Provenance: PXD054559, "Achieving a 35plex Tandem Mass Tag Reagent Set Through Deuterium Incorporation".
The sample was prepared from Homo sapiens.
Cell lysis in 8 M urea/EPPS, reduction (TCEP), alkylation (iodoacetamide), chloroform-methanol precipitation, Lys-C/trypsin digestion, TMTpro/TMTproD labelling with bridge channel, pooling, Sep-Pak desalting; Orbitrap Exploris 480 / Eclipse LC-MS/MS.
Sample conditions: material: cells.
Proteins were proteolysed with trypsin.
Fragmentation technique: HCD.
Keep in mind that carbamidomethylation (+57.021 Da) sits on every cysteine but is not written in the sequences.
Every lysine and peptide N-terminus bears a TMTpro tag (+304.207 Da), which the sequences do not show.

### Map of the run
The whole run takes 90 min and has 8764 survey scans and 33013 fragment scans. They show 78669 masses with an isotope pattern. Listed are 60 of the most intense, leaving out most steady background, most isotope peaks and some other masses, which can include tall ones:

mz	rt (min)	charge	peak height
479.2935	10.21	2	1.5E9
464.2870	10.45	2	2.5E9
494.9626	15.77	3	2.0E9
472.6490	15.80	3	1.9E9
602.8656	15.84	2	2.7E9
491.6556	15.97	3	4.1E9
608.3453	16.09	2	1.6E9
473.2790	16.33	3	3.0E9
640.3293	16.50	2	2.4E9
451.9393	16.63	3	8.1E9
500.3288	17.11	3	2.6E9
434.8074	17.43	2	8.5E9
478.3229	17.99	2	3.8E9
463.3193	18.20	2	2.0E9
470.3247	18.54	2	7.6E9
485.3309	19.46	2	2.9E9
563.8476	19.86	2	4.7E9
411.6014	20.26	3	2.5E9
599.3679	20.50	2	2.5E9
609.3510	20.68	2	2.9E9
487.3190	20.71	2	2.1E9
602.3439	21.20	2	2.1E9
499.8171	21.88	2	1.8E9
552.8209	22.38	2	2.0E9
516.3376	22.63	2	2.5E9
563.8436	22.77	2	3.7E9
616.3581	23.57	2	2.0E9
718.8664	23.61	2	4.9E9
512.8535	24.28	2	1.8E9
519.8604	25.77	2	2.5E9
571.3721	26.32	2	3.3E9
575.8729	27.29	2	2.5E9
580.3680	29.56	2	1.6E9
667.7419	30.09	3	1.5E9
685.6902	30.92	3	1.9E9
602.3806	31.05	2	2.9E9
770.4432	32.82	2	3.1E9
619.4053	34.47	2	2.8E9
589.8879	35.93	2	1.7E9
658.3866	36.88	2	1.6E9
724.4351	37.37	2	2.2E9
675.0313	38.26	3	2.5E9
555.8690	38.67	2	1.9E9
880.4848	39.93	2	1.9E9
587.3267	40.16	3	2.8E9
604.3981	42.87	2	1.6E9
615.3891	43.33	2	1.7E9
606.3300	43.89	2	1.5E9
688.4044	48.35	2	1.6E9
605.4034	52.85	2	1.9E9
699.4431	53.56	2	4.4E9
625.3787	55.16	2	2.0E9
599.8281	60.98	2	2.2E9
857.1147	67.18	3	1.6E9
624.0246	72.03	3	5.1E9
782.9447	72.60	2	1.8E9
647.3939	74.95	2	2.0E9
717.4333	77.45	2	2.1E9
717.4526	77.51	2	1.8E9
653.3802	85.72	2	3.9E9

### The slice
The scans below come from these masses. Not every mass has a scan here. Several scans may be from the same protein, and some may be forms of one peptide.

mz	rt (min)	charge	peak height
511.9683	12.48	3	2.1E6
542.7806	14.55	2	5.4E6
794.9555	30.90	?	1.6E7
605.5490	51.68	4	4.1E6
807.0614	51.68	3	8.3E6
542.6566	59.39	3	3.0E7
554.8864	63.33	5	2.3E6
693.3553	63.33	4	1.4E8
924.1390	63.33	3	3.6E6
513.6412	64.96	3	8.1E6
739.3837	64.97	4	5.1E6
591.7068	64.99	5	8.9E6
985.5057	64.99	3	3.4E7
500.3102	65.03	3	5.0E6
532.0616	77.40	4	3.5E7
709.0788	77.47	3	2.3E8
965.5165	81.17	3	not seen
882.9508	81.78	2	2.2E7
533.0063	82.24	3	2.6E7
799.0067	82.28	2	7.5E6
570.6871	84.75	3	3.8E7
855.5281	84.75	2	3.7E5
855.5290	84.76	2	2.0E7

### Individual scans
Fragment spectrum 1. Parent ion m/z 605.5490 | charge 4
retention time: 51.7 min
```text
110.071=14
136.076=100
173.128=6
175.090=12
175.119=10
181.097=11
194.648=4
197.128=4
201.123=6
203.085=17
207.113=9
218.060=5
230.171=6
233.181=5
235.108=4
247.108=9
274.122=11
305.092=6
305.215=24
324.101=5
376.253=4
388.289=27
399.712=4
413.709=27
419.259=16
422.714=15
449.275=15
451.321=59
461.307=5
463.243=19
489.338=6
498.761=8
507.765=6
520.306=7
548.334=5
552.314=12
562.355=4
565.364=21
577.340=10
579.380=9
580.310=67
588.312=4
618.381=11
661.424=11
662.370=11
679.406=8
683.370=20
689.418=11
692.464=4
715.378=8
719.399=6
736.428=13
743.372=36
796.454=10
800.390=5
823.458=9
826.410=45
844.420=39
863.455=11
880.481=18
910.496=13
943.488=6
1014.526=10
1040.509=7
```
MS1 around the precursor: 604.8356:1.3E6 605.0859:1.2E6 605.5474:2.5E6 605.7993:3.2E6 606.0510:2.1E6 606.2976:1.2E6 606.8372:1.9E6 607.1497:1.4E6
Peaks accounted for: 451.321 -> y(1); 565.364 -> y(2); 679.406 -> y(3); 736.428 -> y(4); 823.458 -> y(5); 880.481 -> y(6); 1040.509 -> y(7); 580.310 -> b(3); 743.372 -> b(4); 844.420 -> b(5); 943.488 -> b(6); 1014.526 -> b(7); 548.334 -> y(2)-NH3; 719.399 -> y(4)-NH3; 863.455 -> y(6)-NH3; 826.410 -> b(5)-H2O; 552.314 -> a(3); 715.378 -> a(4); 173.128 -> internal TV-CO; 175.090 -> internal AM-CO; 201.123 -> internal TV; 203.085 -> internal AM; 207.113 -> internal AY-CO; 218.060 -> internal CG; 235.108 -> internal AY; 274.122 -> internal AMA; 305.092 -> internal CGS; 324.101 -> internal YC; 136.076 -> immonium Y; 305.215 -> cleaved tag
Plausible peptides:
  SGMYTVAMAYCGSGNNK [99%]
Source protein: 26S proteasome non-ATPase regulatory subunit 1 (PSMD1, Q99460)

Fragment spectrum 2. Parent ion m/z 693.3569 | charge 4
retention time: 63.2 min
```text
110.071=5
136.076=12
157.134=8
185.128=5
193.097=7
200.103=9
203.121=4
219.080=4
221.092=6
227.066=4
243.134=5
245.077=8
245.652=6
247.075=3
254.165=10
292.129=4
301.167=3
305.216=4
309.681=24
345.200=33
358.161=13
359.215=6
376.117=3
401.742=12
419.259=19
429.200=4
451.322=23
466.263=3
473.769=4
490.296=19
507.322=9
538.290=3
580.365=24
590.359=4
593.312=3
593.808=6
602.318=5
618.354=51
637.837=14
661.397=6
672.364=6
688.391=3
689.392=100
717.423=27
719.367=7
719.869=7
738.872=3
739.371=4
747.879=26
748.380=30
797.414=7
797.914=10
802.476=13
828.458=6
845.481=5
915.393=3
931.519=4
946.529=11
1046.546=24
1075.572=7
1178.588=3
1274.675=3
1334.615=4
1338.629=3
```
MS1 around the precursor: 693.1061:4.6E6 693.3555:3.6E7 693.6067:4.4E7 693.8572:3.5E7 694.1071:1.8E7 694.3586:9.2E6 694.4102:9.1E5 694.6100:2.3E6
Peaks accounted for: 451.322 -> y(1); 580.365 -> y(2); 717.423 -> y(3); 359.215 -> y(3)++; 845.481 -> y(4); 946.529 -> y(5); 473.769 -> y(5)++; 1075.572 -> y(6); 538.290 -> y(6)++; 602.318 -> y(7)++; 1274.675 -> y(8); 637.837 -> y(8)++; 719.367 -> y(9)++; 747.879 -> y(10)++; 797.414 -> y(11)++; 419.259 -> b(1); 490.296 -> b(2); 618.354 -> b(3); 689.392 -> b(4); 802.476 -> b(5); 931.519 -> b(6); 1046.546 -> b(7); 828.458 -> y(4)-NH3; 593.312 -> y(7)-H2O++; 593.808 -> y(7)-NH3++; 738.872 -> y(10)-H2O++; 739.371 -> y(10)-NH3++; 672.364 -> b(4)-NH3; 590.359 -> a(3); 661.397 -> a(4); 157.134 -> internal AI-CO; 185.128 -> internal AI; 193.097 -> internal GY-CO; 200.103 -> internal AQ; 219.080 -> internal DM-CO; 221.092 -> internal GY; 227.066 -> internal ED-H2O; 243.134 -> internal IE; 245.077 -> internal ED; 247.075 -> internal DM; 292.129 -> internal GYA; 358.161 -> internal IED; 376.117 -> internal EDM; 429.200 -> internal AIED; 110.071 -> immonium H; 136.076 -> immonium Y; 305.216 -> cleaved tag; 719.869 -> y(9)++ 13C; 748.380 -> y(10)++ 13C; 797.914 -> y(11)++ 13C
Plausible peptides:
  NAQAIEDMVGYAQETQHEK [99%]
Source protein: 26S proteasome non-ATPase regulatory subunit 1 (PSMD1, Q99460)

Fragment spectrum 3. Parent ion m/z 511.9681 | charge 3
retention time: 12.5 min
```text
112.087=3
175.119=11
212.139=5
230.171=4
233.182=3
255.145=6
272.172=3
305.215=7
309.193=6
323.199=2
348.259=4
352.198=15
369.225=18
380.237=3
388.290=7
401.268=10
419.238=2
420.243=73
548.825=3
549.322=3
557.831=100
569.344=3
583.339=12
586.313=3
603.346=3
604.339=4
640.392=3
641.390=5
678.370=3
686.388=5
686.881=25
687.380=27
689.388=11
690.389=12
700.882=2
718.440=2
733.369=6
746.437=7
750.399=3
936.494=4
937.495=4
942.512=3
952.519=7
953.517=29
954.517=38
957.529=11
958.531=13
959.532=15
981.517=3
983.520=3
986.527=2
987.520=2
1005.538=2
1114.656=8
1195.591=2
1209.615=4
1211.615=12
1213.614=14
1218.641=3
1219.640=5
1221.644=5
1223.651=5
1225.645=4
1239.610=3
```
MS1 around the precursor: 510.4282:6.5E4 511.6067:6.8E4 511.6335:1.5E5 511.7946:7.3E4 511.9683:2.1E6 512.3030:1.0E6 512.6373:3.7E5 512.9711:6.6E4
Peaks accounted for: 175.119 -> y(1); 272.172 -> y(2); 369.225 -> y(3); 401.268 -> y(4)++; 1114.656 -> y(7); 557.831 -> y(7)++; 420.243 -> b(1); 733.369 -> b(4); 583.339 -> b(5)++; 255.145 -> y(2)-NH3; 352.198 -> y(3)-NH3; 548.825 -> y(7)-H2O++; 549.322 -> y(7)-NH3++; 586.313 -> b(3)-H2O; 746.437 -> internal PSEK; 112.087 -> immonium R-NH3; 305.215 -> cleaved tag
Plausible peptides:
  DPSEKPPR [99%]
Source protein: Cytoplasmic 60S subunit biogenesis factor ZNF622 (ZNF622, Q969S3)

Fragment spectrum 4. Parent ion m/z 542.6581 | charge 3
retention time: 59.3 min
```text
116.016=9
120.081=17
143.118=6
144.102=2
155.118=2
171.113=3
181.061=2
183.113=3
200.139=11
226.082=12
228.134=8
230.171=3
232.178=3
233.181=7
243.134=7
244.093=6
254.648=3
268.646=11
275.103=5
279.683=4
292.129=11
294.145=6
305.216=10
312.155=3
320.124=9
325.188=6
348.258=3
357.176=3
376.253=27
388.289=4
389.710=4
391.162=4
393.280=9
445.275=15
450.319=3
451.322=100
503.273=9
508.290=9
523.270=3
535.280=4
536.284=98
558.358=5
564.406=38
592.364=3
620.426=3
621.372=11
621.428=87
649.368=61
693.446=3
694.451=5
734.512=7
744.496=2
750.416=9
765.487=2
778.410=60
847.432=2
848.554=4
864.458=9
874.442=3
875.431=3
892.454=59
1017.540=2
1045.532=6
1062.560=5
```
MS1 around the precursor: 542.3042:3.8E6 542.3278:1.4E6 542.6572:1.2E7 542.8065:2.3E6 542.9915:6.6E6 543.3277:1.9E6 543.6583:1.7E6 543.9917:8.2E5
Peaks accounted for: 451.322 -> y(1); 564.406 -> y(2); 621.428 -> y(3); 734.512 -> y(4); 848.554 -> y(5); 376.253 -> b(1); 536.284 -> b(2); 649.368 -> b(3); 778.410 -> b(4); 892.454 -> b(5); 1062.560 -> b(7); 874.442 -> b(5)-H2O; 875.431 -> b(5)-NH3; 1045.532 -> b(7)-NH3; 348.258 -> a(1); 508.290 -> a(2); 621.372 -> a(3); 750.416 -> a(4); 864.458 -> a(5); 143.118 -> internal LG-CO; 171.113 -> internal LG; 200.139 -> internal NL-CO; 226.082 -> internal EN-H2O; 228.134 -> internal NL; 243.134 -> internal LE; 244.093 -> internal EN; 357.176 -> internal LEN; 305.216 -> cleaved tag
Plausible peptides:
  ACLENLGLK [99%]
Source protein: Serpin B5 (SERPINB5, P36952)

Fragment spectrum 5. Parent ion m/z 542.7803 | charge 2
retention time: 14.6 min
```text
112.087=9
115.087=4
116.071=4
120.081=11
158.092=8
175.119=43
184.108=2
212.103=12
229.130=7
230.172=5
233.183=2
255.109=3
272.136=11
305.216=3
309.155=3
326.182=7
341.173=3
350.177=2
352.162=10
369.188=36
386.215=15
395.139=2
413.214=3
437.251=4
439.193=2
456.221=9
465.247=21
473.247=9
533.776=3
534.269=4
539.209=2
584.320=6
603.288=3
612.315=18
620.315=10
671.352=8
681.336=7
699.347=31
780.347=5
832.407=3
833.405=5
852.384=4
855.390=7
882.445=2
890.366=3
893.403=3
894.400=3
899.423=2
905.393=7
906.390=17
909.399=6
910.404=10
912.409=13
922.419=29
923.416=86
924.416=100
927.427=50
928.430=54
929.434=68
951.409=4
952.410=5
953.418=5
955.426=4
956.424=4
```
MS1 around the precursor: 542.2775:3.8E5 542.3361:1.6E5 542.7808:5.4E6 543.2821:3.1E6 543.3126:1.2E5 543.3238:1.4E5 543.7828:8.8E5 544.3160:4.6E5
Peaks accounted for: no ion series assigned
Plausible peptides: unassigned

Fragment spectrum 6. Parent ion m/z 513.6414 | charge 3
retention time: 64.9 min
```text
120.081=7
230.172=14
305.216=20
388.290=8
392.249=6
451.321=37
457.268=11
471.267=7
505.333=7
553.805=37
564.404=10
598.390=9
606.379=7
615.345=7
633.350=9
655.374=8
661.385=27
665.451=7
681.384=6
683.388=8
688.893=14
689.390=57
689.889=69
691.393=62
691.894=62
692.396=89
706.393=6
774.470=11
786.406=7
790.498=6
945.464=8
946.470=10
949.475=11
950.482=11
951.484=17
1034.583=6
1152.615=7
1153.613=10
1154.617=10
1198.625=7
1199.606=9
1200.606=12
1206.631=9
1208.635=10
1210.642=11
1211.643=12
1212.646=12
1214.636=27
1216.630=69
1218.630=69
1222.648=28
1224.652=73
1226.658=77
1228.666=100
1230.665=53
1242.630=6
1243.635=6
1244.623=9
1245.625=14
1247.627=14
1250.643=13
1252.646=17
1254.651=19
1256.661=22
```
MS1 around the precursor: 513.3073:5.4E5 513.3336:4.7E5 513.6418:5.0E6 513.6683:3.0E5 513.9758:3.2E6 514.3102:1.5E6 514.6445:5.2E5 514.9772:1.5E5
Peaks accounted for: 451.321 -> y(1); 598.390 -> y(2); 1034.583 -> y(6); 392.249 -> b(1); 505.333 -> b(2); 606.379 -> b(3); 790.498 -> b(5); 120.081 -> immonium F; 305.216 -> cleaved tag
Plausible peptides:
  SLTIAEFK, carrying a sodium ion in place of a proton (+21.982 Da) at an undetermined site [40%]
Source protein: Tubulin-folding cofactor B (TBCB, Q99426), if the peptide is right

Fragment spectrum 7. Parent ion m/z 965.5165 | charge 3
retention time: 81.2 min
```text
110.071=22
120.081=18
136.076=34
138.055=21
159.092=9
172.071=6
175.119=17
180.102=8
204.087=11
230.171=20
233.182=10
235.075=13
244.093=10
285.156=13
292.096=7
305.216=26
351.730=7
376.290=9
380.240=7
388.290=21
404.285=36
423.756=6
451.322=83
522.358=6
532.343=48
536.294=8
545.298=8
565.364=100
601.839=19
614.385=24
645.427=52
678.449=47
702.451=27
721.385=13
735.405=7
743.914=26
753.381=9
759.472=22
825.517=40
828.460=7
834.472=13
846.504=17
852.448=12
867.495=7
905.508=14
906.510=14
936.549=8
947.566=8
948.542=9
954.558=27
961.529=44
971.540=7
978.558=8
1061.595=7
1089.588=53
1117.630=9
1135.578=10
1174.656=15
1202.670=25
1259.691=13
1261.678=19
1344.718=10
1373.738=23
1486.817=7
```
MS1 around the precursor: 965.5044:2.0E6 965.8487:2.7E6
Peaks accounted for: 451.322 -> y(1); 565.364 -> y(2); 678.449 -> y(3); 825.517 -> y(4); 954.558 -> y(5); 1117.630 -> y(6); 1174.656 -> y(7); 1261.678 -> y(8); 404.285 -> b(1); 532.343 -> b(2); 645.427 -> b(3); 702.451 -> b(4); 759.472 -> b(5); 846.504 -> b(6); 961.529 -> b(7); 1089.588 -> b(8); 1202.670 -> b(9); 1259.691 -> b(10); 1373.738 -> b(11); 1486.817 -> b(12); 936.549 -> y(5)-H2O; 1344.718 -> y(9)-CH4SO; 376.290 -> a(1); 1061.595 -> a(8); 172.071 -> internal GN; 235.075 -> internal M[+15.9949]S; 244.093 -> internal DQ; 285.156 -> internal LGN; 292.096 -> internal M[+15.9949]SG; 120.081 -> immonium F; 136.076 -> immonium Y; 305.216 -> cleaved tag
Plausible peptides:
  VQLGGSDQLGNIM[+15.9949]SGYEFINK [99%]
Source protein: Tyrosine--tRNA ligase, mitochondrial (YARS2, Q9Y2Z4)

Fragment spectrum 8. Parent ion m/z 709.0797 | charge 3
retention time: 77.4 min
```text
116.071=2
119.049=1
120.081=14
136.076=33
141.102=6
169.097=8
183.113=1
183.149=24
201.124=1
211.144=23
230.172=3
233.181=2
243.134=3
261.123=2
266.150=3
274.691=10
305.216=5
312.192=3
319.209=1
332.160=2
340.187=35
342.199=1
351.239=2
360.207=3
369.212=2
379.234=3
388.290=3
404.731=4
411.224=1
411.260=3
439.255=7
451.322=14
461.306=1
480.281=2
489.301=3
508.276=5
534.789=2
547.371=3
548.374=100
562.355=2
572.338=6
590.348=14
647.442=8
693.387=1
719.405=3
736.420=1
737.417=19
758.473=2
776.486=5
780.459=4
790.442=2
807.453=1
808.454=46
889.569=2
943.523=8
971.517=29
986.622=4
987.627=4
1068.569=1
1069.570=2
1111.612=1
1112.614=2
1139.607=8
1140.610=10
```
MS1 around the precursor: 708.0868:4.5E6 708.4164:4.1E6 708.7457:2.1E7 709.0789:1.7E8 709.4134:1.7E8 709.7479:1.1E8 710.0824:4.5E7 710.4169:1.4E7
Peaks accounted for: 451.322 -> y(1); 548.374 -> y(2); 274.691 -> y(2)++; 647.442 -> y(3); 776.486 -> y(4); 889.569 -> y(5); 986.622 -> y(6); 489.301 -> b(2); 590.348 -> b(3); 737.417 -> b(4); 808.454 -> b(5); 971.517 -> b(6); 1068.569 -> b(7); 1139.607 -> b(8); 758.473 -> y(4)-H2O; 572.338 -> b(3)-H2O; 719.405 -> b(4)-H2O; 790.442 -> b(5)-H2O; 461.306 -> a(2); 562.355 -> a(3); 780.459 -> a(5); 943.523 -> a(6); 1111.612 -> a(8); 141.102 -> internal PA-CO; 169.097 -> internal PA; 183.149 -> internal PL-CO; 211.144 -> internal PL; 243.134 -> internal LE; 261.123 -> internal YP; 266.150 -> internal PAP; 332.160 -> internal AYP; 340.187 -> internal PLE; 379.234 -> internal PAPL; 411.224 -> internal APLE; 439.255 -> internal PLEV; 508.276 -> internal PAPLE; 120.081 -> immonium F; 136.076 -> immonium Y; 305.216 -> cleaved tag; 987.627 -> y(6) 13C; 1069.570 -> b(7) 13C; 1112.614 -> a(8) 13C; 1140.610 -> b(8) 13C
Plausible peptides:
  PSTFAYPAPLEVPK [99%]
Source protein: 26S proteasome non-ATPase regulatory subunit 1 (PSMD1, Q99460)

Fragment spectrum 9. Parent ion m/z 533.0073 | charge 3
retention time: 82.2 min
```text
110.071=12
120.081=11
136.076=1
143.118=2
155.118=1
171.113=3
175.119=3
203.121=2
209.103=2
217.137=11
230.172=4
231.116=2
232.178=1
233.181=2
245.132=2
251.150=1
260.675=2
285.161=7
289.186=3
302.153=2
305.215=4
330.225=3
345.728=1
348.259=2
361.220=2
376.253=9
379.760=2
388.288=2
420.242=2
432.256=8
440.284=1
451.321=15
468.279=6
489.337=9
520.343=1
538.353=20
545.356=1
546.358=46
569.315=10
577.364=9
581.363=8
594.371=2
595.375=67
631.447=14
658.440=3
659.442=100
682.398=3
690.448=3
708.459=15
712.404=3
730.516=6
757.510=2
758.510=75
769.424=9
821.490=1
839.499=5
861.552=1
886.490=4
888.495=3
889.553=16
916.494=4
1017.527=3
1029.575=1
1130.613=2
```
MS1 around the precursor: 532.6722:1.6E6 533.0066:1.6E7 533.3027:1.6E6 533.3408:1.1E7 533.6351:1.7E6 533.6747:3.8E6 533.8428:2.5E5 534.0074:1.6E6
Peaks accounted for: 451.321 -> y(1); 538.353 -> y(2); 595.375 -> y(3); 708.459 -> y(4); 839.499 -> y(5); 376.253 -> b(1); 489.337 -> b(2); 546.358 -> b(3); 659.442 -> b(4); 758.510 -> b(5); 889.553 -> b(6); 520.343 -> y(2)-H2O; 260.675 -> y(2)-H2O++; 577.364 -> y(3)-H2O; 289.186 -> y(3)-H2O++; 690.448 -> y(4)-H2O; 345.728 -> y(4)-H2O++; 821.490 -> y(5)-H2O; 348.259 -> a(1); 631.447 -> a(4); 730.516 -> a(5); 861.552 -> a(6); 143.118 -> internal LG-CO; 171.113 -> internal LG; 203.121 -> internal VM-CO; 217.137 -> internal ML-CO; 231.116 -> internal VM; 245.132 -> internal ML; 302.153 -> internal MLG; 305.215 -> cleaved tag
Plausible peptides:
  ALGLVMLGSK [99%]
Source protein: 26S proteasome non-ATPase regulatory subunit 1 (PSMD1, Q99460)

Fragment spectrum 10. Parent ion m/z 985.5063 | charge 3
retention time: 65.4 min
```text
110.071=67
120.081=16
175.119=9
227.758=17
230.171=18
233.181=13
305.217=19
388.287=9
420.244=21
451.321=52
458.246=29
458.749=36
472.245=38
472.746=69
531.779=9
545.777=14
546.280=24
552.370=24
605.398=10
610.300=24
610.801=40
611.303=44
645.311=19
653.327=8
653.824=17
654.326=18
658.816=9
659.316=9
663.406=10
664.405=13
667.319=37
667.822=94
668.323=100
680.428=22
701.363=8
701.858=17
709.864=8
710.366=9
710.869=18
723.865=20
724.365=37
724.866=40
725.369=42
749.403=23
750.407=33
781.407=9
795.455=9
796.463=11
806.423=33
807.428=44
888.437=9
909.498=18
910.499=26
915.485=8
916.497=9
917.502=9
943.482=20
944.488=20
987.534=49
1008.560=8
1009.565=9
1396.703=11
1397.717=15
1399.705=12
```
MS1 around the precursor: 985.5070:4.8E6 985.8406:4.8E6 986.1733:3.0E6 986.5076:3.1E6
Peaks accounted for: 451.321 -> y(1); 552.370 -> y(2); 680.428 -> y(3); 795.455 -> y(4); 909.498 -> y(5); 1008.560 -> y(6); 420.244 -> b(1); 749.403 -> b(4); 806.423 -> b(5); 943.482 -> b(6); 472.245 -> b(6)++; 545.777 -> b(7)++; 610.300 -> b(8)++; 667.319 -> b(9)++; 723.865 -> b(10)++; 663.406 -> y(3)-NH3; 654.326 -> y(9)-NH3++; 915.485 -> a(6); 110.071 -> immonium H; 120.081 -> immonium F; 305.217 -> cleaved tag; 944.488 -> b(6) 13C; 1009.565 -> y(6) 13C
Plausible peptides:
  DLTDGHFENILADNSVNDQTK [99%]
Source protein: Serpin B5 (SERPINB5, P36952)

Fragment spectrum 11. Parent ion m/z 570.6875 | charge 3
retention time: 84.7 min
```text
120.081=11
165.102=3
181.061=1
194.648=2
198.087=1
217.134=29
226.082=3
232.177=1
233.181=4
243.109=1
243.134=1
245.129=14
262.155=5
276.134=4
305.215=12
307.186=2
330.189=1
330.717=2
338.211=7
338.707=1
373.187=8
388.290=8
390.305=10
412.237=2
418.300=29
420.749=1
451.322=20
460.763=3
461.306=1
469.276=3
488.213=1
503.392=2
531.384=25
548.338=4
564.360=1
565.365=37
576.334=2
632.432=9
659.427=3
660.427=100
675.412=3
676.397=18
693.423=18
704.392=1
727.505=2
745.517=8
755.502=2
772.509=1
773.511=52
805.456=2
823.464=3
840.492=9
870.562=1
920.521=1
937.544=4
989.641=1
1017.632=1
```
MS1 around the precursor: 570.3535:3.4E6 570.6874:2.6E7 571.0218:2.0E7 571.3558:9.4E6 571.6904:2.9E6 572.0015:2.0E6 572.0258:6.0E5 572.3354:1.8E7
Peaks accounted for: 451.322 -> y(1); 565.365 -> y(2); 693.423 -> y(3); 840.492 -> y(4); 420.749 -> y(4)++; 937.544 -> y(5); 469.276 -> y(5)++; 418.300 -> b(1); 531.384 -> b(2); 660.427 -> b(3); 773.511 -> b(4); 870.562 -> b(5); 1017.632 -> b(6); 548.338 -> y(2)-NH3; 675.412 -> y(3)-H2O; 676.397 -> y(3)-NH3; 823.464 -> y(4)-NH3; 412.237 -> y(4)-NH3++; 920.521 -> y(5)-NH3; 460.763 -> y(5)-NH3++; 755.502 -> b(4)-H2O; 390.305 -> a(1); 503.392 -> a(2); 632.432 -> a(3); 745.517 -> a(4); 989.641 -> a(6); 217.134 -> internal PF-CO; 243.109 -> internal QN; 243.134 -> internal IE; 245.129 -> internal PF; 276.134 -> internal FQ; 373.187 -> internal PFQ; 120.081 -> immonium F; 305.215 -> cleaved tag
Plausible peptides:
  IIELPFQNK [99%]
Source protein: Serpin B5 (SERPINB5, P36952)

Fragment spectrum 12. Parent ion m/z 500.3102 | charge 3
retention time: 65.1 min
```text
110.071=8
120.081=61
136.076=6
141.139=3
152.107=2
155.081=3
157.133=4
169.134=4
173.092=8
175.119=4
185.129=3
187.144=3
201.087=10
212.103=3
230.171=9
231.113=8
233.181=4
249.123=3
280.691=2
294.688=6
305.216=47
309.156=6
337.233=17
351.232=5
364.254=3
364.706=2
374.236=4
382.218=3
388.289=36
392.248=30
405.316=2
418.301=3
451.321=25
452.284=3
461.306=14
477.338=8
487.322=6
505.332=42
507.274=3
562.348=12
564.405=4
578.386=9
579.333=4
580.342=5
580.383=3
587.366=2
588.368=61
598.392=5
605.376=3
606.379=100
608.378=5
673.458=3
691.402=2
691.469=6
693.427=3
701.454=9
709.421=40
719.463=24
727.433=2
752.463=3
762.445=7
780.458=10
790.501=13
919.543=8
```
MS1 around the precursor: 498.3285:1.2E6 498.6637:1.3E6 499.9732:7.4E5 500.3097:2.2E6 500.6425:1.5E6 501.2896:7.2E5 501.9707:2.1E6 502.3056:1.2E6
Peaks accounted for: 451.321 -> y(1); 598.392 -> y(2); 709.421 -> y(3); 780.458 -> y(4); 392.248 -> b(1); 505.332 -> b(2); 606.379 -> b(3); 719.463 -> b(4); 790.501 -> b(5); 762.445 -> y(4)-H2O; 382.218 -> y(4)-NH3++; 487.322 -> b(2)-H2O; 588.368 -> b(3)-H2O; 701.454 -> b(4)-H2O; 364.254 -> a(1); 477.338 -> a(2); 578.386 -> a(3); 691.469 -> a(4); 157.133 -> internal IA-CO; 185.129 -> internal IA; 120.081 -> immonium F; 305.216 -> cleaved tag
Plausible peptides:
  SLTIAE[-18.0106]FK [85%]
Source protein: Tubulin-folding cofactor B (TBCB, Q99426)

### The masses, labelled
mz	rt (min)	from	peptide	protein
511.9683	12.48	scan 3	DPSEKPPR	ZNF622
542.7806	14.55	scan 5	not assigned	-
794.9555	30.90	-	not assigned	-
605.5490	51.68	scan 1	SGMYTVAMAYCGSGNNK	PSMD1
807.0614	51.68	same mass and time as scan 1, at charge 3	SGMYTVAMAYCGSGNNK	PSMD1
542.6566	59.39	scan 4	ACLENLGLK	SERPINB5
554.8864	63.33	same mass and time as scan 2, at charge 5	NAQAIEDMVGYAQETQHEK	PSMD1
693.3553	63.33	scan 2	NAQAIEDMVGYAQETQHEK	PSMD1
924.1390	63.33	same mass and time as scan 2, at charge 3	NAQAIEDMVGYAQETQHEK	PSMD1
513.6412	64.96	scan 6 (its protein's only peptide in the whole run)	SLTIAEFK with a sodium ion in place of a proton (+21.982 Da); the site is not settled (only a guess)	TBCB, if the peptide is right (rests on one peptide)
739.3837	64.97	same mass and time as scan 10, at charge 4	DLTDGHFENILADNSVNDQTK	SERPINB5
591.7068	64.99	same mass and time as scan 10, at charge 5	DLTDGHFENILADNSVNDQTK	SERPINB5
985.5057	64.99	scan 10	DLTDGHFENILADNSVNDQTK	SERPINB5
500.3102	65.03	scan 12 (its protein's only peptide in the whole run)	SLTIAE[-18.0106]FK	TBCB (rests on one peptide)
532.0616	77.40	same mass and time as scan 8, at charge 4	PSTFAYPAPLEVPK	PSMD1
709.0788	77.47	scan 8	PSTFAYPAPLEVPK	PSMD1
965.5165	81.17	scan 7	VQLGGSDQLGNIM[+15.9949]SGYEFINK	YARS2
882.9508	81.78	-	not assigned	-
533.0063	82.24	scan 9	ALGLVMLGSK	PSMD1
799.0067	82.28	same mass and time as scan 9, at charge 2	ALGLVMLGSK	PSMD1
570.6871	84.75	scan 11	IIELPFQNK	SERPINB5
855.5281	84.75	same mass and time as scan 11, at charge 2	IIELPFQNK	SERPINB5
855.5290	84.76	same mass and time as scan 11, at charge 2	IIELPFQNK	SERPINB5

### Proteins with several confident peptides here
- Scans 1, 2, 8 and 9: 4 peptides of 26S proteasome non-ATPase regulatory subunit 1 (PSMD1, Q99460). These scans cover residues 515-543, 581-597 and 808-821 of its 953 residues.
- Scans 4, 10 and 11: 3 peptides of Serpin B5 (SERPINB5, P36952). These scans cover residues 138-158, 216-224 and 286-294 of its 375 residues.